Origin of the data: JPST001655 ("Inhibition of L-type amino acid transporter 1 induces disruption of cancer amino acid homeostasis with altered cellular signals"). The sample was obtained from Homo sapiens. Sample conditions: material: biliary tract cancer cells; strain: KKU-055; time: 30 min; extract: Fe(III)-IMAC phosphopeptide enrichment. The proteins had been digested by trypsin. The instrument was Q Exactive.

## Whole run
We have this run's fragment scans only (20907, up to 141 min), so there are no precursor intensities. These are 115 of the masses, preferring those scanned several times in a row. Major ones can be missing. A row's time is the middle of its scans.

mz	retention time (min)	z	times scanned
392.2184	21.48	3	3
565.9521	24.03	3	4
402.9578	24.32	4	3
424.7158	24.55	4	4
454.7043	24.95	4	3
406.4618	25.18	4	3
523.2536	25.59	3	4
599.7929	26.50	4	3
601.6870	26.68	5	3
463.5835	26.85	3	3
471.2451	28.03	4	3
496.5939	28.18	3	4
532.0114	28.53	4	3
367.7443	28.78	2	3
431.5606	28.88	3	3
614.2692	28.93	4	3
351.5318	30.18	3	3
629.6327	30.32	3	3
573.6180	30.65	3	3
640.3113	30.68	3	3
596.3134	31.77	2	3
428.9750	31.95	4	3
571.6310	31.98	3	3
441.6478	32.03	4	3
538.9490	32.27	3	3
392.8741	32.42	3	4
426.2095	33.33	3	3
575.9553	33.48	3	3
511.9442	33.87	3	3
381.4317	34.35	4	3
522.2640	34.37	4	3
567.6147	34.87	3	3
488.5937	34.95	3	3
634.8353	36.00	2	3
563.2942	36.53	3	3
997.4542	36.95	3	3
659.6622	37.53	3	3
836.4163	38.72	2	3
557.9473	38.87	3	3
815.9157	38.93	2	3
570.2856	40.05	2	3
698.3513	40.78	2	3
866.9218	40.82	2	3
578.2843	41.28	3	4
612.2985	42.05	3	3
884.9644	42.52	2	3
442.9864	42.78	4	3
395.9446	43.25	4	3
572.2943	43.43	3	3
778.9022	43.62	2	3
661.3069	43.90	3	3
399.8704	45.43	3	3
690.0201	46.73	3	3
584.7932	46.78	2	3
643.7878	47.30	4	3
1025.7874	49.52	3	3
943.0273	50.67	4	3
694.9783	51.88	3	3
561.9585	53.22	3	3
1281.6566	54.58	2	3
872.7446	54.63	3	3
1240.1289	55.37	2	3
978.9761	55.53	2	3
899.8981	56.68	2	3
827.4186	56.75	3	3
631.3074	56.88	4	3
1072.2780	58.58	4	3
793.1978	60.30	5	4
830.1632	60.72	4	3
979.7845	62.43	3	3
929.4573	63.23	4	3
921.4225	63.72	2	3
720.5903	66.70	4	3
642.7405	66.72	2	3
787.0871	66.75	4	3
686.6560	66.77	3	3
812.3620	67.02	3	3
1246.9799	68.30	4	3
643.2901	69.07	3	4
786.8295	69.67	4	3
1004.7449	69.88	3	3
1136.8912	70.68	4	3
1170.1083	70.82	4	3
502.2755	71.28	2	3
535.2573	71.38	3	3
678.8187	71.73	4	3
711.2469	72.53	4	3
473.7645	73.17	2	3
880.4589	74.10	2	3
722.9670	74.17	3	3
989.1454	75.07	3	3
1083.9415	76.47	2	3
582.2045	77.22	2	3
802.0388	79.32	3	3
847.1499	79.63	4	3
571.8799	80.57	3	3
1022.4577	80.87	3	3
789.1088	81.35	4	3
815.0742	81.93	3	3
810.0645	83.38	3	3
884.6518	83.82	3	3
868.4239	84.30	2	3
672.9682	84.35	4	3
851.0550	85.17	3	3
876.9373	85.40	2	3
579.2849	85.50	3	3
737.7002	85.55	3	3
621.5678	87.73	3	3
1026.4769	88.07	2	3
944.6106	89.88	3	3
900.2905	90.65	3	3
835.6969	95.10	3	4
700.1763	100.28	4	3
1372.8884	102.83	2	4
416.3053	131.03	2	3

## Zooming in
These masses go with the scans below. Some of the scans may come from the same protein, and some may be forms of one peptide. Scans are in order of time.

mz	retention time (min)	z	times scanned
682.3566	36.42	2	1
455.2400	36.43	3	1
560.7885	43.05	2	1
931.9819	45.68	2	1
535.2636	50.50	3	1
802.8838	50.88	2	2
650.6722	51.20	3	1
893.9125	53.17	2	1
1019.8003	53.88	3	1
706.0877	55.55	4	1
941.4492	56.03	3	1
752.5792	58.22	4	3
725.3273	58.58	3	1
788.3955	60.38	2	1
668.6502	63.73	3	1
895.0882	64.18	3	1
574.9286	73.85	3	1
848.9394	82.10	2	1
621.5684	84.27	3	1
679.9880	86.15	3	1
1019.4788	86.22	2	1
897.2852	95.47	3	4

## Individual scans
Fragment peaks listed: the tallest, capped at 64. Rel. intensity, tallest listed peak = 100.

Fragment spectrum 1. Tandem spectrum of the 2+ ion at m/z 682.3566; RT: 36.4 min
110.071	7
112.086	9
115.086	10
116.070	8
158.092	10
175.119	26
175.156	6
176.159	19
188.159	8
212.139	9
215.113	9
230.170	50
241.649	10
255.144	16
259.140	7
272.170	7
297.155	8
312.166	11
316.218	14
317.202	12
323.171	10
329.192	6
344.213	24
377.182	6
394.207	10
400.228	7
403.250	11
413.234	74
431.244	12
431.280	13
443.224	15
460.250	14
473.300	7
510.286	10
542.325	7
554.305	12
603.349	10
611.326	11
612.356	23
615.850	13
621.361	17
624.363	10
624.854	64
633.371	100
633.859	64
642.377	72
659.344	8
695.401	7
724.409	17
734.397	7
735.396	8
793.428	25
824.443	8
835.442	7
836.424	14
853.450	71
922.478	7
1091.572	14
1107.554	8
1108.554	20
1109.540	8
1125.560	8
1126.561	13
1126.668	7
ID: (tmt)-SRS(ph)LGPGAGPR 0.99
Protein: Endonuclease III-like protein 1 (NTHL1, P78549)
Fragment annotation:
110.071	7	unknown
112.086	9	immonium R-NH3
115.086	10	unknown
116.070	8	unknown
158.092	10	y1-NH3
175.119	26	y1
175.156	6	unknown
176.159	19	unknown
188.159	8	unknown
212.139	9	unknown
215.113	9	unknown
230.170	50	tag ion
241.649	10	unknown
255.144	16	y2-NH3
259.140	7	unknown
272.170	7	y2
297.155	8	unknown
312.166	11	y3-NH3
316.218	14	unknown
317.202	12	b1
323.171	10	unknown
329.192	6	y3
344.213	24	unknown
377.182	6	unknown
394.207	10	unknown
400.228	7	y4
403.250	11	unknown
413.234	74	unknown
431.244	12	unknown
431.280	13	unknown
443.224	15	unknown
460.250	14	unknown
473.300	7	b2
510.286	10	unknown
542.325	7	b3-H3PO4
554.305	12	y6
603.349	10	unknown
611.326	11	y7
612.356	23	unknown
615.850	13	unknown
621.361	17	unknown
624.363	10	unknown
624.854	64	unknown
633.371	100	parent-H3PO4 2+
633.859	64	unknown
642.377	72	unknown
659.344	8	unknown
695.401	7	unknown
724.409	17	y8
734.397	7	unknown
735.396	8	unknown
793.428	25	y9-H3PO4
824.443	8	unknown
835.442	7	unknown
836.424	14	unknown
853.450	71	unknown
922.478	7	unknown
1091.572	14	unknown
1107.554	8	unknown
1108.554	20	unknown
1109.540	8	unknown
1125.560	8	unknown
1126.561	13	unknown
1126.668	7	unknown

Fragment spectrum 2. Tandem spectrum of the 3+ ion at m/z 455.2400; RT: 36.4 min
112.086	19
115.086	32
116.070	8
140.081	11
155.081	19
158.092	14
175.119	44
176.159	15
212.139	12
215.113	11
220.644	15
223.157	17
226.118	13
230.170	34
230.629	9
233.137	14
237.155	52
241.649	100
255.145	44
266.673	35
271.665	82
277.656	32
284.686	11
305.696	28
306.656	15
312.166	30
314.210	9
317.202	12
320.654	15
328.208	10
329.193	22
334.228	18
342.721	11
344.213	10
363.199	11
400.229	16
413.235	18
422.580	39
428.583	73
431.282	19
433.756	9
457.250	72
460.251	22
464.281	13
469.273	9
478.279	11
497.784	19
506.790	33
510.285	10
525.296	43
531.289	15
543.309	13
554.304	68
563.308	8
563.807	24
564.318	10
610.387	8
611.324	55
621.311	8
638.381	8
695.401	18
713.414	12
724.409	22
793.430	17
The same neutral mass as scan 1, at another charge and at about the same time. Shared peaks include that scan's b1, y1, y3, y4, y6, y7 and y8.
ID: (tmt)-SRS(ph)LGPGAGPR 0.99
Protein: Endonuclease III-like protein 1 (NTHL1, P78549)
Fragment annotation:
112.086	19	immonium R-NH3
115.086	32	unknown
116.070	8	unknown
140.081	11	unknown
155.081	19	int. GP
158.092	14	y1-NH3
175.119	44	y1
176.159	15	unknown
212.139	12	unknown
215.113	11	unknown
220.644	15	unknown
223.157	17	unknown
226.118	13	int. PGA
230.170	34	tag ion
230.629	9	unknown
233.137	14	unknown
237.155	52	b2 2+
241.649	100	unknown
255.145	44	y2-NH3
266.673	35	unknown
271.665	82	b3-H3PO4 2+
277.656	32	y6 2+
284.686	11	unknown
305.696	28	unknown
306.656	15	unknown
312.166	30	y3-NH3
314.210	9	unknown
317.202	12	b1
320.654	15	b3 2+
328.208	10	b4-H3PO4 2+
329.193	22	y3
334.228	18	unknown
342.721	11	unknown
344.213	10	unknown
363.199	11	unknown
400.229	16	y4
413.235	18	unknown
422.580	39	parent-H3PO4 3+
428.583	73	unknown
431.282	19	unknown
433.756	9	b7-H3PO4 2+
457.250	72	y5
460.251	22	unknown
464.281	13	unknown
469.273	9	b8-H3PO4 2+
478.279	11	unknown
497.784	19	b9-H3PO4 2+
506.790	33	unknown
510.285	10	unknown
525.296	43	unknown
531.289	15	unknown
543.309	13	unknown
554.304	68	y6
563.308	8	unknown
563.807	24	unknown
564.318	10	unknown
610.387	8	unknown
611.324	55	y7
621.311	8	unknown
638.381	8	unknown
695.401	18	unknown
713.414	12	unknown
724.409	22	y8
793.430	17	y9-H3PO4

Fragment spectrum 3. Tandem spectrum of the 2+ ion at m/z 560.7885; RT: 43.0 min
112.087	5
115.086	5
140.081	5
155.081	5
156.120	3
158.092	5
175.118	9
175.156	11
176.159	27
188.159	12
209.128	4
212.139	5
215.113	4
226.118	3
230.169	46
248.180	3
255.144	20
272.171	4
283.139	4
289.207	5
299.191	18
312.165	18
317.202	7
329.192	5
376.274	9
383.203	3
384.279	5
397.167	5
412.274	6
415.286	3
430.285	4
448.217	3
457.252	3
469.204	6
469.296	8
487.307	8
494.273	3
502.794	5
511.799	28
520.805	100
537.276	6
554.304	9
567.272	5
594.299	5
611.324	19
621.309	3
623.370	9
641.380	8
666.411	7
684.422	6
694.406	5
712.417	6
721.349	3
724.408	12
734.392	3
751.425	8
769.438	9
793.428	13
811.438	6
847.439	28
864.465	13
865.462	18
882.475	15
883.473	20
Compared with scan 2, this peptide measures about 243.14 Da lighter. The peaks in common include scan 2's y1, y3, y5, y6, y7 and y8.
ID: (tmt)-S(ph)LGPGAGPR 0.99
Protein: Endonuclease III-like protein 1 (NTHL1, P78549)
Fragment annotation:
112.087	5	immonium R-NH3
115.086	5	unknown
140.081	5	unknown
155.081	5	unknown
156.120	3	unknown
158.092	5	y1-NH3
175.118	9	y1
175.156	11	unknown
176.159	27	unknown
188.159	12	unknown
209.128	4	unknown
212.139	5	unknown
215.113	4	unknown
226.118	3	int. PGA
230.169	46	tag ion
248.180	3	unknown
255.144	20	y2-NH3
272.171	4	y2
283.139	4	int. GPGA
289.207	5	unknown
299.191	18	unknown
312.165	18	y3-NH3
317.202	7	unknown
329.192	5	y3
376.274	9	unknown
383.203	3	y4-NH3
384.279	5	unknown
397.167	5	b1
412.274	6	b2-H3PO4
415.286	3	unknown
430.285	4	unknown
448.217	3	unknown
457.252	3	y5
469.204	6	unknown
469.296	8	b3-H3PO4
487.307	8	unknown
494.273	3	unknown
502.794	5	unknown
511.799	28	parent-H3PO4 2+
520.805	100	unknown
537.276	6	y6-NH3
554.304	9	y6
567.272	5	b3
594.299	5	y7-NH3
611.324	19	y7
621.309	3	unknown
623.370	9	b5-H3PO4
641.380	8	unknown
666.411	7	unknown
684.422	6	unknown
694.406	5	b6-H3PO4
712.417	6	unknown
721.349	3	b5
724.408	12	y8
734.392	3	unknown
751.425	8	b7-H3PO4
769.438	9	unknown
793.428	13	unknown
811.438	6	unknown
847.439	28	unknown
864.465	13	unknown
865.462	18	unknown
882.475	15	unknown
883.473	20	unknown

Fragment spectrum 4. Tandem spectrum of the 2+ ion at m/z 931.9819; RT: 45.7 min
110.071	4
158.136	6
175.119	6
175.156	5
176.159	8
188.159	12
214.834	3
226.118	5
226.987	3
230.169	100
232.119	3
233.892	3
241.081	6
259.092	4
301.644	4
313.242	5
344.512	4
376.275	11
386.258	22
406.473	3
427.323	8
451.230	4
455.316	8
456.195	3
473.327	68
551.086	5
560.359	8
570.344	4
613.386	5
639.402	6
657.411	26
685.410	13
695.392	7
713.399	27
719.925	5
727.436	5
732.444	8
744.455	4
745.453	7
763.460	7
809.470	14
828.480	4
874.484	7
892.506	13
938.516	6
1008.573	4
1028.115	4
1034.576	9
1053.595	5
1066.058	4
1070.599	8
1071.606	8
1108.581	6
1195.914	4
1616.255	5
ID: (ac)-M(ox)K(tmt)EVVY(ph)WSPK(tmt) 0.50; or (ac)-M(ox)K(tmt)EVVYWS(ph)PK(tmt) 0.05
Protein: Phosphatidylcholine:ceramide cholinephosphotransferase 1 (SGMS1, Q86VZ5), if the peptide is right
Fragment annotation for the leading candidate:
110.071	4	unknown
158.136	6	unknown
175.119	6	unknown
175.156	5	unknown
176.159	8	unknown
188.159	12	unknown
214.834	3	unknown
226.118	5	unknown
226.987	3	unknown
230.169	100	tag ion
232.119	3	unknown
233.892	3	unknown
241.081	6	unknown
259.092	4	unknown
301.644	4	unknown
313.242	5	unknown
344.512	4	unknown
376.275	11	y1
386.258	22	unknown
406.473	3	unknown
427.323	8	unknown
451.230	4	unknown
455.316	8	y2-H2O
456.195	3	unknown
473.327	68	y2
551.086	5	unknown
560.359	8	y3
570.344	4	unknown
613.386	5	unknown
639.402	6	unknown
657.411	26	unknown
685.410	13	unknown
695.392	7	unknown
713.399	27	unknown
719.925	5	unknown
727.436	5	unknown
732.444	8	unknown
744.455	4	unknown
745.453	7	unknown
763.460	7	unknown
809.470	14	unknown
828.480	4	unknown
874.484	7	b5
892.506	13	unknown
938.516	6	unknown
1008.573	4	unknown
1028.115	4	unknown
1034.576	9	unknown
1053.595	5	unknown
1066.058	4	unknown
1070.599	8	unknown
1071.606	8	unknown
1108.581	6	unknown
1195.914	4	unknown
1616.255	5	unknown

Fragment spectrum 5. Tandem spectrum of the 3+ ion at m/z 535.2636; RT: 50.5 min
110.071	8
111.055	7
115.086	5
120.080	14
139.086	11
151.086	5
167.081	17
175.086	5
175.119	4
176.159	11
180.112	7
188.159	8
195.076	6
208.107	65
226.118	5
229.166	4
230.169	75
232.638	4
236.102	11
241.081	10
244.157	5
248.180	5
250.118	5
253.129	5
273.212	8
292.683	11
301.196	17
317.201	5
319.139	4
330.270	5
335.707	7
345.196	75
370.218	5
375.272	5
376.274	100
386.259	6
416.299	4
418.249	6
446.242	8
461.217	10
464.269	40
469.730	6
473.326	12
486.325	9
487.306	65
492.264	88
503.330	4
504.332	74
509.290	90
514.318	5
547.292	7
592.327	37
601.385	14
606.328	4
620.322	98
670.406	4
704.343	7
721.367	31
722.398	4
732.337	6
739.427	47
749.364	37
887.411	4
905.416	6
ID: (tmt)-DFQESS(ph)PQK(tmt) 0.95
Protein: Microtubule-associated protein 1A (MAP1A, P78559)
Fragment annotation:
110.071	8	unknown
111.055	7	unknown
115.086	5	unknown
120.080	14	immonium F
139.086	11	unknown
151.086	5	unknown
167.081	17	unknown
175.086	5	unknown
175.119	4	unknown
176.159	11	unknown
180.112	7	unknown
188.159	8	unknown
195.076	6	unknown
208.107	65	unknown
226.118	5	int. PQ
229.166	4	unknown
230.169	75	tag ion
232.638	4	unknown
236.102	11	unknown
241.081	10	unknown
244.157	5	y2-NH3 2+
248.180	5	unknown
250.118	5	unknown
253.129	5	unknown
273.212	8	unknown
292.683	11	y3-NH3 2+
301.196	17	y3 2+
317.201	5	a1
319.139	4	unknown
330.270	5	unknown
335.707	7	y4-H3PO4 2+
345.196	75	b1
370.218	5	unknown
375.272	5	unknown
376.274	100	y1
386.259	6	unknown
416.299	4	unknown
418.249	6	unknown
446.242	8	unknown
461.217	10	unknown
464.269	40	a2
469.730	6	unknown
473.326	12	unknown
486.325	9	y2-H2O
487.306	65	y2-NH3
492.264	88	b2
503.330	4	unknown
504.332	74	y2
509.290	90	unknown
514.318	5	unknown
547.292	7	unknown
592.327	37	a3
601.385	14	y3
606.328	4	unknown
620.322	98	b3
670.406	4	y4-H3PO4
704.343	7	unknown
721.367	31	a4
722.398	4	unknown
732.337	6	b4-NH3
739.427	47	unknown
749.364	37	b4
887.411	4	unknown
905.416	6	b6-H3PO4

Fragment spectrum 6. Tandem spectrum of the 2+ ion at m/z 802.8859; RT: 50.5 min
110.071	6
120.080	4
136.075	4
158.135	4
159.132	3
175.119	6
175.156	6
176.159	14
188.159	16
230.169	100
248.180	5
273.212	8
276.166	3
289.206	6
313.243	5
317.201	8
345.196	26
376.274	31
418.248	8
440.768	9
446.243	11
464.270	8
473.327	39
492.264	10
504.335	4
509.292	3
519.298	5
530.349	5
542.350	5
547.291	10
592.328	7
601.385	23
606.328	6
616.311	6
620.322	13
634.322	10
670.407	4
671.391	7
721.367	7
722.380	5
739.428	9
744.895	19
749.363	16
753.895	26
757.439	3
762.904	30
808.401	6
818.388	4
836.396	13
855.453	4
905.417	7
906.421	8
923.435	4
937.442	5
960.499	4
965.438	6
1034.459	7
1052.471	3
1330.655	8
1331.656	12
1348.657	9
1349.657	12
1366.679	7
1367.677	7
ID: (tmt)-DFQESS(ph)PQK(tmt) selected as M+1 0.98
Protein: Microtubule-associated protein 1A (MAP1A, P78559)
Fragment annotation:
110.071	6	unknown
120.080	4	immonium F
136.075	4	unknown
158.135	4	unknown
159.132	3	unknown
175.119	6	unknown
175.156	6	unknown
176.159	14	unknown
188.159	16	unknown
230.169	100	tag ion
248.180	5	unknown
273.212	8	unknown
276.166	3	unknown
289.206	6	unknown
313.243	5	unknown
317.201	8	a1
345.196	26	b1
376.274	31	y1
418.248	8	unknown
440.768	9	unknown
446.243	11	unknown
464.270	8	a2
473.327	39	unknown
492.264	10	b2
504.335	4	y2
509.292	3	unknown
519.298	5	unknown
530.349	5	unknown
542.350	5	unknown
547.291	10	unknown
592.328	7	a3
601.385	23	y3
606.328	6	unknown
616.311	6	unknown
620.322	13	b3
634.322	10	unknown
670.407	4	y4-H3PO4
671.391	7	unknown
721.367	7	a4
722.380	5	unknown
739.428	9	unknown
744.895	19	unknown
749.363	16	b4
753.895	26	unknown
757.439	3	y5-H3PO4
762.904	30	unknown
808.401	6	a5
818.388	4	b5-H2O
836.396	13	b5
855.453	4	unknown
905.417	7	b6-H3PO4
906.421	8	b6-H3PO4 iso1
923.435	4	unknown
937.442	5	unknown
960.499	4	unknown
965.438	6	unknown
1034.459	7	unknown
1052.471	3	unknown
1330.655	8	unknown
1331.656	12	unknown
1348.657	9	unknown
1349.657	12	unknown
1366.679	7	unknown
1367.677	7	unknown

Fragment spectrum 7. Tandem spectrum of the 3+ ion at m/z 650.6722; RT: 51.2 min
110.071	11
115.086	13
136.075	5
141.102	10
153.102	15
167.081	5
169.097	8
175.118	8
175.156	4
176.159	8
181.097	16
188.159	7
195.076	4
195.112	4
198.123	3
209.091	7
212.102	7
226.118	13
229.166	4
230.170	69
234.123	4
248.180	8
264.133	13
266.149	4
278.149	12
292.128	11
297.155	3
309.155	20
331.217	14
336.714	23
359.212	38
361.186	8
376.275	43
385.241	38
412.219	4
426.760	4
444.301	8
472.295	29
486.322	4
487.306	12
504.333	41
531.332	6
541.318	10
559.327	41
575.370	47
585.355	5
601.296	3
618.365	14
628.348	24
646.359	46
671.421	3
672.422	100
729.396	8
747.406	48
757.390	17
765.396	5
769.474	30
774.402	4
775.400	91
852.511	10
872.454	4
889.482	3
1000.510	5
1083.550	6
ID: (tmt)-ELSSEPQT(ph)PPAQK(tmt) 0.99
Protein: Microtubule-associated protein 1A (MAP1A, P78559)
Fragment annotation:
110.071	11	unknown
115.086	13	unknown
136.075	5	unknown
141.102	10	int. PA-CO
153.102	15	unknown
167.081	5	unknown
169.097	8	int. PA
175.118	8	unknown
175.156	4	unknown
176.159	8	unknown
181.097	16	unknown
188.159	7	unknown
195.076	4	unknown
195.112	4	int. PP
198.123	3	int. PQ-CO
209.091	7	unknown
212.102	7	unknown
226.118	13	int. PQ
229.166	4	unknown
230.170	69	tag ion
234.123	4	unknown
248.180	8	unknown
264.133	13	unknown
266.149	4	int. PPA
278.149	12	unknown
292.128	11	unknown
297.155	3	int. PAQ
309.155	20	unknown
331.217	14	a1
336.714	23	y4 2+
359.212	38	b1
361.186	8	unknown
376.275	43	y1
385.241	38	y5 2+
412.219	4	unknown
426.760	4	y6-H3PO4 2+
444.301	8	a2
472.295	29	b2
486.322	4	y2-H2O
487.306	12	y2-NH3
504.333	41	y2
531.332	6	a3
541.318	10	b3-H2O
559.327	41	b3
575.370	47	y3
585.355	5	unknown
601.296	3	unknown
618.365	14	a4
628.348	24	b4-H2O
646.359	46	b4
671.421	3	unknown
672.422	100	y4
729.396	8	unknown
747.406	48	y12-H3PO4 2+
757.390	17	b5-H2O
765.396	5	unknown
769.474	30	y5
774.402	4	unknown
775.400	91	b5
852.511	10	y6-H3PO4
872.454	4	b6
889.482	3	unknown
1000.510	5	b7
1083.550	6	b8-H3PO4

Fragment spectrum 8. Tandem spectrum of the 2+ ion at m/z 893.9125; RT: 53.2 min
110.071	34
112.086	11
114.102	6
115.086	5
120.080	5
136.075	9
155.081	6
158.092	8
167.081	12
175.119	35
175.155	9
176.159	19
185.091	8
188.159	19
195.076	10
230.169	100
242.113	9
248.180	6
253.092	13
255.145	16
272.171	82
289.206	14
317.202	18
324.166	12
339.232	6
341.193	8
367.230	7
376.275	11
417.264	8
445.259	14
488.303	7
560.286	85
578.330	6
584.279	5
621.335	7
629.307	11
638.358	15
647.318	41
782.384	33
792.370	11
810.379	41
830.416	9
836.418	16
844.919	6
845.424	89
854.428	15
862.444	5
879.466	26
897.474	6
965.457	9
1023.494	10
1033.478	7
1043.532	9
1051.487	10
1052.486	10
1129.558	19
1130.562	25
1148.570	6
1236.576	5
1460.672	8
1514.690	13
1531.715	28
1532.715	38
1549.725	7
ID: (tmt)-SQDSYPGSPSLS(ph)PR 0.98
Protein: Ran-binding protein 10 (RANBP10, Q6VN20)
Fragment annotation:
110.071	34	unknown
112.086	11	immonium R-NH3
114.102	6	unknown
115.086	5	unknown
120.080	5	unknown
136.075	9	immonium Y
155.081	6	int. PG
158.092	8	y1-NH3
167.081	12	int. SP-H2O
175.119	35	y1
175.155	9	unknown
176.159	19	unknown
185.091	8	int. SP
188.159	19	unknown
195.076	10	unknown
230.169	100	tag ion
242.113	9	int. PGS
248.180	6	unknown
253.092	13	unknown
255.145	16	y2-NH3
272.171	82	y2
289.206	14	a1
317.202	18	b1
324.166	12	unknown
339.232	6	unknown
341.193	8	y3-H3PO4
367.230	7	unknown
376.275	11	unknown
417.264	8	a2
445.259	14	b2
488.303	7	unknown
560.286	85	b3
578.330	6	unknown
584.279	5	unknown
621.335	7	unknown
629.307	11	b4-H2O
638.358	15	y6-H3PO4
647.318	41	b4
782.384	33	a5
792.370	11	b5-H2O
810.379	41	b5
830.416	9	unknown
836.418	16	unknown
844.919	6	parent-H3PO4 2+
845.424	89	unknown
854.428	15	unknown
862.444	5	unknown
879.466	26	y9-H3PO4
897.474	6	unknown
965.457	9	unknown
1023.494	10	a8
1033.478	7	b8-H2O
1043.532	9	unknown
1051.487	10	b8
1052.486	10	b8 iso1
1129.558	19	y11-H3PO4
1130.562	25	y11-H3PO4 iso1
1148.570	6	unknown
1236.576	5	unknown
1460.672	8	unknown
1514.690	13	unknown
1531.715	28	unknown
1532.715	38	unknown
1549.725	7	unknown

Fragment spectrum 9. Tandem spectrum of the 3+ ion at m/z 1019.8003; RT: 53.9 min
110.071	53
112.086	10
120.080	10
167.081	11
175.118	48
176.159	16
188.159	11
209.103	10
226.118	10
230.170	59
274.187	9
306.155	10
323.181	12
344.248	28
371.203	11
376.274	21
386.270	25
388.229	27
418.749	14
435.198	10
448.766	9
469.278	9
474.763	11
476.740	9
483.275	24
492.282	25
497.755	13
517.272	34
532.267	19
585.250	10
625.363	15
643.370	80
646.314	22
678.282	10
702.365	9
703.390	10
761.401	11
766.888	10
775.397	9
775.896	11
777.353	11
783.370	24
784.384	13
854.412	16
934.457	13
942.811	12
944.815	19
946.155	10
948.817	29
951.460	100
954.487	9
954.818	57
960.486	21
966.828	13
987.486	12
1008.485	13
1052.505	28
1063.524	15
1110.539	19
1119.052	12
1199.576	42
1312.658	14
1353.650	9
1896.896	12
ID: (tmt)-RTSS(ph)PRS(ph)PPSSSEIFTPAHEENVR 0.65; or (tmt)-RTS(ph)SPRS(ph)PPSSSEIFTPAHEENVR 0.10; or (tmt)-RT(ph)SSPRS(ph)PPSSSEIFTPAHEENVR 0.05
Protein: Mapk-regulated corepressor-interacting protein 1 (MCRIP1, C9JLW8)
Fragment annotation for the leading candidate:
110.071	53	immonium H
112.086	10	immonium R-NH3
120.080	10	immonium F
167.081	11	unknown
175.118	48	y1
176.159	16	unknown
188.159	11	unknown
209.103	10	int. AH
226.118	10	unknown
230.170	59	tag ion
274.187	9	y2
306.155	10	int. PAH
323.181	12	unknown
344.248	28	unknown
371.203	11	y3-NH3
376.274	21	unknown
386.270	25	b1
388.229	27	y3
418.749	14	unknown
435.198	10	int. PAHE
448.766	9	b6-H3PO4 2+
469.278	9	unknown
474.763	11	unknown
476.740	9	unknown
483.275	24	unknown
492.282	25	unknown
497.755	13	b6 2+
517.272	34	y4
532.267	19	b7-H3PO4 2+
585.250	10	int. PPSSSE
625.363	15	unknown
643.370	80	b4-H3PO4
646.314	22	y5
678.282	10	int. PAHEEN
702.365	9	unknown
703.390	10	unknown
761.401	11	unknown
766.888	10	unknown
775.397	9	unknown
775.896	11	unknown
777.353	11	unknown
783.370	24	y6
784.384	13	unknown
854.412	16	y7
934.457	13	unknown
942.811	12	unknown
944.815	19	unknown
946.155	10	unknown
948.817	29	unknown
951.460	100	y8
954.487	9	unknown
954.818	57	unknown
960.486	21	unknown
966.828	13	unknown
987.486	12	unknown
1008.485	13	unknown
1052.505	28	y9
1063.524	15	b7-H3PO4
1110.539	19	unknown
1119.052	12	unknown
1199.576	42	y10
1312.658	14	y11
1353.650	9	unknown
1896.896	12	y17

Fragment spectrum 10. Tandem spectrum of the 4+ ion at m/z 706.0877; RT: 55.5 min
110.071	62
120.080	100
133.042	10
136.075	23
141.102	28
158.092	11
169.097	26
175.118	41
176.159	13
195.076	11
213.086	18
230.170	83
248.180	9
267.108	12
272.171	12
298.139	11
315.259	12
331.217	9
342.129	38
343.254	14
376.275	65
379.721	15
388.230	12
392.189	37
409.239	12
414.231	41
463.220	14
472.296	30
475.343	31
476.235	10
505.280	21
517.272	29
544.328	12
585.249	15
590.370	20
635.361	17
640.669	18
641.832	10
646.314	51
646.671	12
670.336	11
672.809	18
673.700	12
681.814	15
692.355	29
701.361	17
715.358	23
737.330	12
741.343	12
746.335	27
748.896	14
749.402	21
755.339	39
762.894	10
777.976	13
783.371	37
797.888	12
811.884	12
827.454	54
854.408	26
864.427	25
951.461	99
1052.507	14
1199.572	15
ID: (tmt)-TSSPRS(ph)PPSSSEIFTPAHEENVR 0.95
Protein: Mapk-regulated corepressor-interacting protein 1 (MCRIP1, C9JLW8)
Fragment annotation:
110.071	62	immonium H
120.080	100	immonium F
133.042	10	unknown
136.075	23	unknown
141.102	28	int. PA-CO
158.092	11	y1-NH3
169.097	26	int. PA
175.118	41	y1
176.159	13	unknown
195.076	11	unknown
213.086	18	unknown
230.170	83	tag ion
248.180	9	unknown
267.108	12	int. HE
272.171	12	unknown
298.139	11	unknown
315.259	12	unknown
331.217	9	b1
342.129	38	unknown
343.254	14	unknown
376.275	65	unknown
379.721	15	b5 2+
388.230	12	y3
392.189	37	y6 2+
409.239	12	unknown
414.231	41	b6-H3PO4 2+
463.220	14	b6 2+
472.296	30	unknown
475.343	31	unknown
476.235	10	y8 2+
505.280	21	b3
517.272	29	y4
544.328	12	unknown
585.249	15	int. PPSSSE
590.370	20	unknown
635.361	17	unknown
640.669	18	unknown
641.832	10	b11-H3PO4 2+
646.314	51	y5
646.671	12	unknown
670.336	11	unknown
672.809	18	unknown
673.700	12	unknown
681.814	15	b11-H2O 2+
692.355	29	unknown
701.361	17	unknown
715.358	23	unknown
737.330	12	unknown
741.343	12	unknown
746.335	27	b12-H2O 2+
748.896	14	unknown
749.402	21	unknown
755.339	39	b12 2+
762.894	10	b13-H3PO4 2+
777.976	13	unknown
783.371	37	y6
797.888	12	unknown
811.884	12	b13 2+
827.454	54	b6-H3PO4
854.408	26	y7
864.427	25	unknown
951.461	99	y8
1052.507	14	y9
1199.572	15	y10

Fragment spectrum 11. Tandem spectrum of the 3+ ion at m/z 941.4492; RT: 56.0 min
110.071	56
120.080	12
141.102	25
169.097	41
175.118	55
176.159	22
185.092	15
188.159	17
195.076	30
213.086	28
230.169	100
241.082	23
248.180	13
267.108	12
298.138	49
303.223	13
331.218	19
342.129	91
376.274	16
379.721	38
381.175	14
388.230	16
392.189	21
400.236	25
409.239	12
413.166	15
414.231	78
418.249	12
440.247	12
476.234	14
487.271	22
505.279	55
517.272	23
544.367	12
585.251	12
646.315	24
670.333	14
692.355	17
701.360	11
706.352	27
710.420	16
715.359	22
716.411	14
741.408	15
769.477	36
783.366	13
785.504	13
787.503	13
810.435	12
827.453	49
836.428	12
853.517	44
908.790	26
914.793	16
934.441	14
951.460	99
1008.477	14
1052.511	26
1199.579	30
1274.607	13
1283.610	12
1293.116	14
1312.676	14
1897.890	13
ID: (tmt)-TSSPRS(ph)PPSSSEIFTPAHEENVR selected as M+1 0.98
Protein: Mapk-regulated corepressor-interacting protein 1 (MCRIP1, C9JLW8)
Fragment annotation:
110.071	56	immonium H
120.080	12	immonium F
141.102	25	int. PA-CO
169.097	41	int. PA
175.118	55	y1
176.159	22	unknown
185.092	15	int. SP
188.159	17	unknown
195.076	30	unknown
213.086	28	unknown
230.169	100	tag ion
241.082	23	unknown
248.180	13	unknown
267.108	12	int. HE
298.138	49	unknown
303.223	13	a1
331.218	19	b1
342.129	91	unknown
376.274	16	unknown
379.721	38	b5 2+
381.175	14	unknown
388.230	16	y3
392.189	21	y6 2+
400.236	25	b2-H2O
409.239	12	unknown
413.166	15	unknown
414.231	78	b6-H3PO4 2+
418.249	12	b2
440.247	12	unknown
476.234	14	y8 2+
487.271	22	b3-H2O
505.279	55	b3
517.272	23	y4
544.367	12	unknown
585.251	12	int. PPSSSE
646.315	24	y5
670.333	14	unknown
692.355	17	unknown
701.360	11	unknown
706.352	27	b12-H3PO4 2+
710.420	16	unknown
715.359	22	unknown
716.411	14	unknown
741.408	15	b5-NH3
769.477	36	unknown
783.366	13	y6
785.504	13	unknown
787.503	13	unknown
810.435	12	unknown
827.453	49	b6-H3PO4
836.428	12	b14-H3PO4 2+
853.517	44	unknown
908.790	26	unknown
914.793	16	unknown
934.441	14	y8-NH3
951.460	99	y8
1008.477	14	unknown
1052.511	26	y9
1199.579	30	y10
1274.607	13	unknown
1283.610	12	unknown
1293.116	14	unknown
1312.676	14	y11
1897.890	13	unknown

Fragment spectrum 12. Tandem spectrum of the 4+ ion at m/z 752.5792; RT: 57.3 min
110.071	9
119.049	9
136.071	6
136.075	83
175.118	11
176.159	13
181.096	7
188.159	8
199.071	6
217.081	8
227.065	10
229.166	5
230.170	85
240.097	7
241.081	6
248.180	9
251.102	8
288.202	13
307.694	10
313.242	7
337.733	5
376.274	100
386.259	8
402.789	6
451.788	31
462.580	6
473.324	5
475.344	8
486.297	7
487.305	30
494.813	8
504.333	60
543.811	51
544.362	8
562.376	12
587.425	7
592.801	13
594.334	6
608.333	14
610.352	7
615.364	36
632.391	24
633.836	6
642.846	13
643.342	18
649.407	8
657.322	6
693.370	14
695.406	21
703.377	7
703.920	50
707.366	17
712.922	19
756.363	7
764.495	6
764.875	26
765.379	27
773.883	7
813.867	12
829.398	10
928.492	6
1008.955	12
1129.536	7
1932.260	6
ID: (tmt)-K(tmt)SLDS(ph)DES(ph)EDEEDDYQQK(tmt) 0.65; or (tmt)-K(tmt)SLDS(ph)DESEDEEDDY(ph)QQK(tmt) 0.35
Protein: 28 kDa heat- and acid-stable phosphoprotein (PDAP1, Q13442)
Fragment annotation for the leading candidate:
110.071	9	unknown
119.049	9	unknown
136.071	6	unknown
136.075	83	immonium Y
175.118	11	unknown
176.159	13	unknown
181.096	7	unknown
188.159	8	unknown
199.071	6	unknown
217.081	8	unknown
227.065	10	unknown
229.166	5	unknown
230.170	85	tag ion
240.097	7	unknown
241.081	6	unknown
248.180	9	unknown
251.102	8	unknown
288.202	13	unknown
307.694	10	unknown
313.242	7	unknown
337.733	5	b2 2+
376.274	100	y1
386.259	8	unknown
402.789	6	unknown
451.788	31	b4 2+
462.580	6	unknown
473.324	5	unknown
475.344	8	unknown
486.297	7	b5-H3PO4 2+
487.305	30	y2-NH3
494.813	8	unknown
504.333	60	y2
543.811	51	b6-H3PO4 2+
544.362	8	unknown
562.376	12	unknown
587.425	7	b1
592.801	13	b6 2+
594.334	6	unknown
608.333	14	b7-H3PO4 2+
610.352	7	unknown
615.364	36	y3-NH3
632.391	24	y3
633.836	6	unknown
642.846	13	unknown
643.342	18	unknown
649.407	8	unknown
657.322	6	b7 2+
693.370	14	unknown
695.406	21	unknown
703.377	7	unknown
703.920	50	unknown
707.366	17	unknown
712.922	19	unknown
756.363	7	unknown
764.495	6	unknown
764.875	26	unknown
765.379	27	unknown
773.883	7	unknown
813.867	12	b10-H3PO4 2+
829.398	10	unknown
928.492	6	unknown
1008.955	12	unknown
1129.536	7	unknown
1932.260	6	unknown

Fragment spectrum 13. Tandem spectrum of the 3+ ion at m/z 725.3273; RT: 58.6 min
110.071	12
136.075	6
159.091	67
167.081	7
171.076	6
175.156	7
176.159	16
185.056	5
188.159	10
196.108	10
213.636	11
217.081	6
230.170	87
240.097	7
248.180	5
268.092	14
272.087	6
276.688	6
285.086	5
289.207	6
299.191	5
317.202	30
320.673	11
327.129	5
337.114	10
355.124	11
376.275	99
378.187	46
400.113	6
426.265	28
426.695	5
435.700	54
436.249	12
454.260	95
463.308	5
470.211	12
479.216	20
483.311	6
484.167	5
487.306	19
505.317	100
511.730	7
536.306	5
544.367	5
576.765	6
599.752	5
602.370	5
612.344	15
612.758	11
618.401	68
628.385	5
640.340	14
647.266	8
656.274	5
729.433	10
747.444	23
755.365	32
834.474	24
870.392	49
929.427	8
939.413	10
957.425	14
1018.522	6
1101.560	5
ID: (tmt)-SHWDDSTS(ph)DSELEK(tmt) 0.80; or (tmt)-SHWDDST(ph)SDSELEK(tmt) 0.15
Protein: Microtubule-associated protein 1A (MAP1A, P78559)
Fragment annotation for the leading candidate:
110.071	12	immonium H
136.075	6	unknown
159.091	67	immonium W
167.081	7	unknown
171.076	6	unknown
175.156	7	unknown
176.159	16	unknown
185.056	5	unknown
188.159	10	unknown
196.108	10	unknown
213.636	11	unknown
217.081	6	int. SE
230.170	87	tag ion
240.097	7	unknown
248.180	5	unknown
268.092	14	unknown
272.087	6	unknown
276.688	6	unknown
285.086	5	unknown
289.207	6	a1
299.191	5	unknown
317.202	30	b1
320.673	11	b3 2+
327.129	5	unknown
337.114	10	unknown
355.124	11	unknown
376.275	99	y1
378.187	46	b4 2+
400.113	6	unknown
426.265	28	a2
426.695	5	b5-H2O 2+
435.700	54	b5 2+
436.249	12	b2-H2O
454.260	95	b2
463.308	5	unknown
470.211	12	b6-H2O 2+
479.216	20	b6 2+
483.311	6	unknown
484.167	5	unknown
487.306	19	y2-H2O
505.317	100	y2
511.730	7	unknown
536.306	5	unknown
544.367	5	unknown
576.765	6	unknown
599.752	5	unknown
602.370	5	unknown
612.344	15	a3
612.758	11	unknown
618.401	68	y3
628.385	5	unknown
640.340	14	b3
647.266	8	unknown
656.274	5	unknown
729.433	10	y4-H2O
747.444	23	y4
755.365	32	b4
834.474	24	y5
870.392	49	b5
929.427	8	a6
939.413	10	b6-H2O
957.425	14	b6
1018.522	6	y7-H3PO4
1101.560	5	unknown

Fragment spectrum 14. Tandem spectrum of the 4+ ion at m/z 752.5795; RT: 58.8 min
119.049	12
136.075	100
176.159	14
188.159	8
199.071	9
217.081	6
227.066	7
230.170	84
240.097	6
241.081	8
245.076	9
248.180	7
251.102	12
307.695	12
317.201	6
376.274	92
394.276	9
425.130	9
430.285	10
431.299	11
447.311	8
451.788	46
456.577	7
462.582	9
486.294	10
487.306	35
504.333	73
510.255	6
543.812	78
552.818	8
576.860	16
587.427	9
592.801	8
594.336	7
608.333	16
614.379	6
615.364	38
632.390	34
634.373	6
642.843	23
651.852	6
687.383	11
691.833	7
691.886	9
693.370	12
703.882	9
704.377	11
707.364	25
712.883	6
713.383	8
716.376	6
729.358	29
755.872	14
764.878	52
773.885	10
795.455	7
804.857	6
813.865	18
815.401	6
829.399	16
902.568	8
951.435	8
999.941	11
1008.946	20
ID: (tmt)-K(tmt)SLDS(ph)DES(ph)EDEEDDYQQK(tmt) 0.85; or (tmt)-K(tmt)SLDS(ph)DESEDEEDDY(ph)QQK(tmt) 0.15
Protein: 28 kDa heat- and acid-stable phosphoprotein (PDAP1, Q13442)
Fragment annotation for the leading candidate:
119.049	12	unknown
136.075	100	immonium Y
176.159	14	unknown
188.159	8	unknown
199.071	9	unknown
217.081	6	int. DE-CO
227.066	7	int. DE-H2O
230.170	84	tag ion
240.097	6	unknown
241.081	8	unknown
245.076	9	int. DE
248.180	7	unknown
251.102	12	unknown
307.695	12	unknown
317.201	6	unknown
376.274	92	y1
394.276	9	b3 2+
425.130	9	unknown
430.285	10	unknown
431.299	11	unknown
447.311	8	unknown
451.788	46	b4 2+
456.577	7	unknown
462.582	9	unknown
486.294	10	b5-H3PO4 2+
487.306	35	y2-NH3
504.333	73	y2
510.255	6	unknown
543.812	78	b6-H3PO4 2+
552.818	8	unknown
576.860	16	unknown
587.427	9	b1
592.801	8	b6 2+
594.336	7	unknown
608.333	16	b7-H3PO4 2+
614.379	6	y3-H2O
615.364	38	y3-NH3
632.390	34	y3
634.373	6	unknown
642.843	23	unknown
651.852	6	unknown
687.383	11	unknown
691.833	7	b8-H3PO4 2+
691.886	9	unknown
693.370	12	unknown
703.882	9	unknown
704.377	11	unknown
707.364	25	unknown
712.883	6	unknown
713.383	8	unknown
716.376	6	unknown
729.358	29	unknown
755.872	14	unknown
764.878	52	unknown
773.885	10	unknown
795.455	7	y4
804.857	6	unknown
813.865	18	b10-H3PO4 2+
815.401	6	unknown
829.399	16	unknown
902.568	8	b4
951.435	8	unknown
999.941	11	unknown
1008.946	20	unknown

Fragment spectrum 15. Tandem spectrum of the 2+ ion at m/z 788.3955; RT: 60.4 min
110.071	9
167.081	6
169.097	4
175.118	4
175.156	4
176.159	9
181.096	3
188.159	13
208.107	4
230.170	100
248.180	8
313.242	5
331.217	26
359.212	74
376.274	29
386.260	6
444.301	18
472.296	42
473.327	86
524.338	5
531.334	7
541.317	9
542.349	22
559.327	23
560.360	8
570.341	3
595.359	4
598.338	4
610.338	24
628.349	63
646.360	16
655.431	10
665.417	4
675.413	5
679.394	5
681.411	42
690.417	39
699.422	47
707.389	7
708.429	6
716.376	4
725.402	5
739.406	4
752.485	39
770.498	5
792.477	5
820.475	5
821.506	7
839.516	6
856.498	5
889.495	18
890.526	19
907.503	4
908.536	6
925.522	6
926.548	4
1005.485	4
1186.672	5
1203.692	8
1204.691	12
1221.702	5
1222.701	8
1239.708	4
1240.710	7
ID: (tmt)-ELSS(ph)PIS(ph)PK(tmt) 0.95
Protein: Microtubule-associated protein 1A (MAP1A, P78559)
Fragment annotation:
110.071	9	unknown
167.081	6	unknown
169.097	4	unknown
175.118	4	unknown
175.156	4	unknown
176.159	9	unknown
181.096	3	unknown
188.159	13	unknown
208.107	4	unknown
230.170	100	tag ion
248.180	8	unknown
313.242	5	unknown
331.217	26	a1
359.212	74	b1
376.274	29	y1
386.260	6	unknown
444.301	18	a2
472.296	42	b2
473.327	86	y2
524.338	5	unknown
531.334	7	a3
541.317	9	b3-H2O
542.349	22	y3-H3PO4
559.327	23	b3
560.360	8	unknown
570.341	3	unknown
595.359	4	unknown
598.338	4	unknown
610.338	24	unknown
628.349	63	b4-H3PO4
646.360	16	unknown
655.431	10	y4-H3PO4
665.417	4	unknown
675.413	5	unknown
679.394	5	unknown
681.411	42	unknown
690.417	39	unknown
699.422	47	unknown
707.389	7	unknown
708.429	6	unknown
716.376	4	unknown
725.402	5	b5-H3PO4
739.406	4	parent-H3PO4 2+
752.485	39	y5-H3PO4
770.498	5	unknown
792.477	5	unknown
820.475	5	unknown
821.506	7	unknown
839.516	6	unknown
856.498	5	unknown
889.495	18	unknown
890.526	19	unknown
907.503	4	unknown
908.536	6	unknown
925.522	6	unknown
926.548	4	unknown
1005.485	4	b7-H3PO4
1186.672	5	unknown
1203.692	8	unknown
1204.691	12	unknown
1221.702	5	unknown
1222.701	8	unknown
1239.708	4	unknown
1240.710	7	unknown

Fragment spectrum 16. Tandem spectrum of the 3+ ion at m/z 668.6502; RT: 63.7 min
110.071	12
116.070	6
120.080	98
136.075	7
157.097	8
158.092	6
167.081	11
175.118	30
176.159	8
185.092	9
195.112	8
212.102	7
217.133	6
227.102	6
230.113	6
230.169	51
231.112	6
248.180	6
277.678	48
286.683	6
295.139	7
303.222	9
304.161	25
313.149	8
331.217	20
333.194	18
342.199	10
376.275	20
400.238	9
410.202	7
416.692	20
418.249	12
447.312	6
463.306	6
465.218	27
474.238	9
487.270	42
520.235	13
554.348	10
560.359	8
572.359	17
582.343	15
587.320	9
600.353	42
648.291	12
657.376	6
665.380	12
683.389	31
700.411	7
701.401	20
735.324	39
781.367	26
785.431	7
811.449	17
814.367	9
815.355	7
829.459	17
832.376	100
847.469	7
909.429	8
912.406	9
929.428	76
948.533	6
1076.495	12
ID: no peptide assigned

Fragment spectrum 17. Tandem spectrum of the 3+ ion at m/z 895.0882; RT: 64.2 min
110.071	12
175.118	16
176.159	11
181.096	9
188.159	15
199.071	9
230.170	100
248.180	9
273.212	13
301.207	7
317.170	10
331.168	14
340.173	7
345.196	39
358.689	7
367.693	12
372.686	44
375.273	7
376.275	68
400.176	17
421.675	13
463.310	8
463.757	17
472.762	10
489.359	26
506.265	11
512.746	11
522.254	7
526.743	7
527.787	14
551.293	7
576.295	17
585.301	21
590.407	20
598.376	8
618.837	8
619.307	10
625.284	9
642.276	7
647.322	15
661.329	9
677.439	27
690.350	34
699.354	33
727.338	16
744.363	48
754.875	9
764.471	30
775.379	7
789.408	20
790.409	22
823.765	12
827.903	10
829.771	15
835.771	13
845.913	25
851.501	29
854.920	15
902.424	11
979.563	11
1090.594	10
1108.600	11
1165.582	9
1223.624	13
ID: (tmt)-DC(cam)RT(ph)PLGAS(ph)LDEQSSSTLK(tmt) 0.95
Protein: Protein ITPRID2 (ITPRID2, P28290)
Fragment annotation:
110.071	12	unknown
175.118	16	unknown
176.159	11	unknown
181.096	9	unknown
188.159	15	unknown
199.071	9	unknown
230.170	100	tag ion
248.180	9	unknown
273.212	13	unknown
301.207	7	unknown
317.170	10	unknown
331.168	14	b3 2+
340.173	7	unknown
345.196	39	b1
358.689	7	unknown
367.693	12	unknown
372.686	44	b4-H3PO4 2+
375.273	7	unknown
376.275	68	y1
400.176	17	unknown
421.675	13	b4 2+
463.310	8	unknown
463.757	17	unknown
472.762	10	unknown
489.359	26	y2
506.265	11	b7-H3PO4 2+
512.746	11	unknown
522.254	7	unknown
526.743	7	b6 2+
527.787	14	unknown
551.293	7	unknown
576.295	17	unknown
585.301	21	unknown
590.407	20	y3
598.376	8	unknown
618.837	8	unknown
619.307	10	unknown
625.284	9	b9-H3PO4 2+
642.276	7	unknown
647.322	15	unknown
661.329	9	b3
677.439	27	y4
690.350	34	unknown
699.354	33	unknown
727.338	16	unknown
744.363	48	b4-H3PO4
754.875	9	unknown
764.471	30	y5
775.379	7	unknown
789.408	20	unknown
790.409	22	unknown
823.765	12	unknown
827.903	10	unknown
829.771	15	unknown
835.771	13	unknown
845.913	25	unknown
851.501	29	y6
854.920	15	unknown
902.424	11	unknown
979.563	11	y7
1090.594	10	y8-H2O
1108.600	11	y8
1165.582	9	unknown
1223.624	13	y9

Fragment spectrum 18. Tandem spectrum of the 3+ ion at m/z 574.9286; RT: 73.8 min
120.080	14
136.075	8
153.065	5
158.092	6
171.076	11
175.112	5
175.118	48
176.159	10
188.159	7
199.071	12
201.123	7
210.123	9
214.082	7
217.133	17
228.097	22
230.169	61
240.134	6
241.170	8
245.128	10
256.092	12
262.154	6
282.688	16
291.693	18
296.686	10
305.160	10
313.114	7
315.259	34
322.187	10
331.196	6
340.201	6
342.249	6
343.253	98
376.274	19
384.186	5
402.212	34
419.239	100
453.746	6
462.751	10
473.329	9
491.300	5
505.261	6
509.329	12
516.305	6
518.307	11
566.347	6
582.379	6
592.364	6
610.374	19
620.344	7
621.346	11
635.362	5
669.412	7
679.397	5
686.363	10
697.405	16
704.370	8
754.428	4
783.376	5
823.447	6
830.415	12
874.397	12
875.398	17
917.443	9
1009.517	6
ID: (tmt)-LPS(ph)TSGS(ph)EGVPFR 0.75; or (tmt)-LPST(ph)SGS(ph)EGVPFR 0.20
Protein: Ephrin type-A receptor 2 (EPHA2, P29317)
Fragment annotation for the leading candidate:
120.080	14	immonium F
136.075	8	unknown
153.065	5	unknown
158.092	6	y1-NH3
171.076	11	unknown
175.112	5	unknown
175.118	48	y1
176.159	10	unknown
188.159	7	unknown
199.071	12	unknown
201.123	7	unknown
210.123	9	y3 2+
214.082	7	unknown
217.133	17	int. PF-CO
228.097	22	unknown
230.169	61	tag ion
240.134	6	unknown
241.170	8	unknown
245.128	10	int. PF
256.092	12	unknown
262.154	6	unknown
282.688	16	unknown
291.693	18	unknown
296.686	10	unknown
305.160	10	y2-NH3
313.114	7	unknown
315.259	34	a1
322.187	10	y2
331.196	6	unknown
340.201	6	unknown
342.249	6	unknown
343.253	98	b1
376.274	19	unknown
384.186	5	unknown
402.212	34	y3-NH3
419.239	100	y3
453.746	6	unknown
462.751	10	unknown
473.329	9	unknown
491.300	5	unknown
505.261	6	unknown
509.329	12	b3-H3PO4
516.305	6	unknown
518.307	11	y4
566.347	6	unknown
582.379	6	unknown
592.364	6	unknown
610.374	19	b4-H3PO4
620.344	7	unknown
621.346	11	unknown
635.362	5	unknown
669.412	7	unknown
679.397	5	unknown
686.363	10	y6-H2O
697.405	16	b5-H3PO4
704.370	8	y6
754.428	4	b6-H3PO4
783.376	5	unknown
823.447	6	unknown
830.415	12	y8-H3PO4
874.397	12	unknown
875.398	17	unknown
917.443	9	y9-H3PO4
1009.517	6	unknown

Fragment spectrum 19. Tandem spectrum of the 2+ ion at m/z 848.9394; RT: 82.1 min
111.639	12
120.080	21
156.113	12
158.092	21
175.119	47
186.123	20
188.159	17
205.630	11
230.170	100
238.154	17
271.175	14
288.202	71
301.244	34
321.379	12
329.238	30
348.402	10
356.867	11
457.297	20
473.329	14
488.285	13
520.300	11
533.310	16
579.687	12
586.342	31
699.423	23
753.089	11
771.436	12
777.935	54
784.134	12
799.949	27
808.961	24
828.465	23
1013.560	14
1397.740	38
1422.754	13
ID: (tmt)-VQELETS(ph)LAELR 0.55; or (tmt)-VQELET(ph)SLAELR 0.40
Protein: Golgin subfamily A member 2 (GOLGA2, Q08379)
Fragment annotation for the leading candidate:
111.639	12	unknown
120.080	21	unknown
156.113	12	unknown
158.092	21	y1-NH3
175.119	47	y1
186.123	20	unknown
188.159	17	unknown
205.630	11	unknown
230.170	100	tag ion
238.154	17	unknown
271.175	14	y2-NH3
288.202	71	y2
301.244	34	a1
321.379	12	unknown
329.238	30	b1
348.402	10	unknown
356.867	11	unknown
457.297	20	b2
473.329	14	unknown
488.285	13	y4
520.300	11	unknown
533.310	16	unknown
579.687	12	unknown
586.342	31	b3
699.423	23	b4
753.089	11	unknown
771.436	12	y7-H3PO4
777.935	54	unknown
784.134	12	unknown
799.949	27	parent-H3PO4 2+
808.961	24	unknown
828.465	23	b5
1013.560	14	y9-H3PO4
1397.740	38	unknown
1422.754	13	unknown

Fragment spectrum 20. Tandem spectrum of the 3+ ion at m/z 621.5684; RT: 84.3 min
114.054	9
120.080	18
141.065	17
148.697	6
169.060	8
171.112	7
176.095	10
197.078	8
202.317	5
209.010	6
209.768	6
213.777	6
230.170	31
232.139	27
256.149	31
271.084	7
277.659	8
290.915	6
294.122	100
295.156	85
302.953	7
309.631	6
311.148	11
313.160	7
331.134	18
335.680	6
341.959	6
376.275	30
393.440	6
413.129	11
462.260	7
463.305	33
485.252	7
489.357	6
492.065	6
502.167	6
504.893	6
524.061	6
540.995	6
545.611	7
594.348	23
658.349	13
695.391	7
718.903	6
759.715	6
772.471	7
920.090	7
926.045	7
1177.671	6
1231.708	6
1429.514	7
ID: none found

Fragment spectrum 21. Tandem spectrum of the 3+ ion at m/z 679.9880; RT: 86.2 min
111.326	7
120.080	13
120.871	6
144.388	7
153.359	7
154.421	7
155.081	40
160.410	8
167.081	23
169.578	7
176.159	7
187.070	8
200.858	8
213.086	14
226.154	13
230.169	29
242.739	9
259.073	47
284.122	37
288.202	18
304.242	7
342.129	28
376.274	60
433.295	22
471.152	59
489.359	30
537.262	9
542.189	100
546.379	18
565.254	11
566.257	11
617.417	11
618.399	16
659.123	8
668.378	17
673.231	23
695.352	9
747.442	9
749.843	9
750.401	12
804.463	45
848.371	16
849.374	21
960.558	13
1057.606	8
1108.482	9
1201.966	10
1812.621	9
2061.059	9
ID: (ac)-S(ph)M(ox)PDAMPLPGVGEELK(tmt) 0.99
Protein: S-adenosylhomocysteine hydrolase-like protein 1 (AHCYL1, O43865)
Fragment annotation:
111.326	7	unknown
120.080	13	unknown
120.871	6	unknown
144.388	7	unknown
153.359	7	unknown
154.421	7	unknown
155.081	40	int. PG
160.410	8	unknown
167.081	23	unknown
169.578	7	unknown
176.159	7	unknown
187.070	8	int. DA
200.858	8	unknown
213.086	14	int. PD
226.154	13	unknown
230.169	29	tag ion
242.739	9	unknown
259.073	47	b2-H3PO4
284.122	37	int. PDA
288.202	18	unknown
304.242	7	unknown
342.129	28	unknown
376.274	60	y1
433.295	22	unknown
471.152	59	b4-H3PO4
489.359	30	y2
537.262	9	unknown
542.189	100	b5-H3PO4
546.379	18	unknown
565.254	11	unknown
566.257	11	unknown
617.417	11	unknown
618.399	16	y3
659.123	8	unknown
668.378	17	unknown
673.231	23	b6-H3PO4
695.352	9	unknown
747.442	9	y4
749.843	9	unknown
750.401	12	unknown
804.463	45	y5
848.371	16	unknown
849.374	21	unknown
960.558	13	y7
1057.606	8	y8
1108.482	9	unknown
1201.966	10	unknown
1812.621	9	unknown
2061.059	9	unknown

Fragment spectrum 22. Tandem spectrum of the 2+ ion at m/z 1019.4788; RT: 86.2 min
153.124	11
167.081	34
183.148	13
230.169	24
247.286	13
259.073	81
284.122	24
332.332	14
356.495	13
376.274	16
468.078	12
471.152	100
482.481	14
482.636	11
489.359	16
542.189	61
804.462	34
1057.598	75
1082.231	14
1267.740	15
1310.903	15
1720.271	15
The same neutral mass as scan 21, in a different charge state and at about the same time. Shared peaks include that scan's y1, y2, y5 and y8.
ID: (ac)-S(ph)M(ox)PDAMPLPGVGEELK(tmt) 0.99
Protein: S-adenosylhomocysteine hydrolase-like protein 1 (AHCYL1, O43865)
Fragment annotation:
153.124	11	unknown
167.081	34	unknown
183.148	13	unknown
230.169	24	tag ion
247.286	13	unknown
259.073	81	b2-H3PO4
284.122	24	int. PDA
332.332	14	unknown
356.495	13	unknown
376.274	16	y1
468.078	12	unknown
471.152	100	b4-H3PO4
482.481	14	unknown
482.636	11	unknown
489.359	16	y2
542.189	61	b5-H3PO4
804.462	34	y5
1057.598	75	y8
1082.231	14	unknown
1267.740	15	y10
1310.903	15	unknown
1720.271	15	unknown

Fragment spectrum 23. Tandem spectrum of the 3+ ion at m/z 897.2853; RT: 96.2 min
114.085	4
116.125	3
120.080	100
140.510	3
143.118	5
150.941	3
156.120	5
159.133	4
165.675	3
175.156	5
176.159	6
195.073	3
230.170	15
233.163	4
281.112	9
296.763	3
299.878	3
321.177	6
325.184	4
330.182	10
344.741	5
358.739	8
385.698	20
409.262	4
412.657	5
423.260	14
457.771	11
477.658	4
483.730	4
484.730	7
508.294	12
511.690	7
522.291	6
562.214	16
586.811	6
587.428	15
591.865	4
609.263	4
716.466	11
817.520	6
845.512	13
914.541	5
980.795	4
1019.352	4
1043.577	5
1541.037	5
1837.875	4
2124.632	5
ID: no confident match

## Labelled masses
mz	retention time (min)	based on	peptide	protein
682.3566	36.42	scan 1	(tmt)-SRS(ph)LGPGAGPR	NTHL1
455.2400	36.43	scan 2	(tmt)-SRS(ph)LGPGAGPR	NTHL1
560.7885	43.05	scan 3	(tmt)-S(ph)LGPGAGPR	NTHL1
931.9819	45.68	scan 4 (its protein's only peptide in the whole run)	(ac)-M(ox)K(tmt)EVVY(ph)WSPK(tmt) (only a guess)	SGMS1, if the peptide is right (rests on one peptide)
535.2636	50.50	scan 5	(tmt)-DFQESS(ph)PQK(tmt)	MAP1A
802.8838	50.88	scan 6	(tmt)-DFQESS(ph)PQK(tmt) selected as M+1	MAP1A
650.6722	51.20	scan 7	(tmt)-ELSSEPQT(ph)PPAQK(tmt)	MAP1A
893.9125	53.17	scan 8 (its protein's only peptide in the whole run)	(tmt)-SQDSYPGSPSLS(ph)PR	RANBP10 (rests on one peptide)
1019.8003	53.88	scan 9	(tmt)-RTSS(ph)PRS(ph)PPSSSEIFTPAHEENVR (site uncertain)	MCRIP1
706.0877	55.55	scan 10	(tmt)-TSSPRS(ph)PPSSSEIFTPAHEENVR	MCRIP1
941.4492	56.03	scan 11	(tmt)-TSSPRS(ph)PPSSSEIFTPAHEENVR selected as M+1	MCRIP1
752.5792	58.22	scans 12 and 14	(tmt)-K(tmt)SLDS(ph)DES(ph)EDEEDDYQQK(tmt) (site uncertain)	PDAP1
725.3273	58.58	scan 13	(tmt)-SHWDDSTS(ph)DSELEK(tmt) (site uncertain)	MAP1A
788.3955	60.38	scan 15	(tmt)-ELSS(ph)PIS(ph)PK(tmt)	MAP1A
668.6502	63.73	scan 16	unlabelled	-
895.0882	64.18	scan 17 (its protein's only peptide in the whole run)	(tmt)-DC(cam)RT(ph)PLGAS(ph)LDEQSSSTLK(tmt)	ITPRID2 (rests on one peptide)
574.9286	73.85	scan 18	(tmt)-LPS(ph)TSGS(ph)EGVPFR (site uncertain)	EPHA2
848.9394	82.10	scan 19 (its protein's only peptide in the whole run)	(tmt)-VQELETS(ph)LAELR (site uncertain)	GOLGA2 (rests on one peptide)
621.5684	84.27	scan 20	unlabelled	-
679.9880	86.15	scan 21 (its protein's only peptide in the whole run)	(ac)-S(ph)M(ox)PDAMPLPGVGEELK(tmt)	AHCYL1 (rests on one peptide)
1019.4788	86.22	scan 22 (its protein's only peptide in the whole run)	(ac)-S(ph)M(ox)PDAMPLPGVGEELK(tmt)	AHCYL1 (rests on one peptide)
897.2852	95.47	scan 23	unlabelled	-

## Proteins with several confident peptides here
- Scans 1, 2 and 3: 2 peptides of Endonuclease III-like protein 1 (NTHL1, P78549). These scans cover residues 12-22 of its 304 residues.
- Scans 5, 6, 7, 13 and 15: 4 peptides of Microtubule-associated protein 1A (MAP1A, P78559). These scans cover residues 497-509, 1757-1765, 2016-2024 and 2099-2112 of its 2803 residues.
- Scans 9, 10 and 11: 2 peptides of Mapk-regulated corepressor-interacting protein 1 (MCRIP1, C9JLW8). These scans cover residues 15-38 of its 97 residues.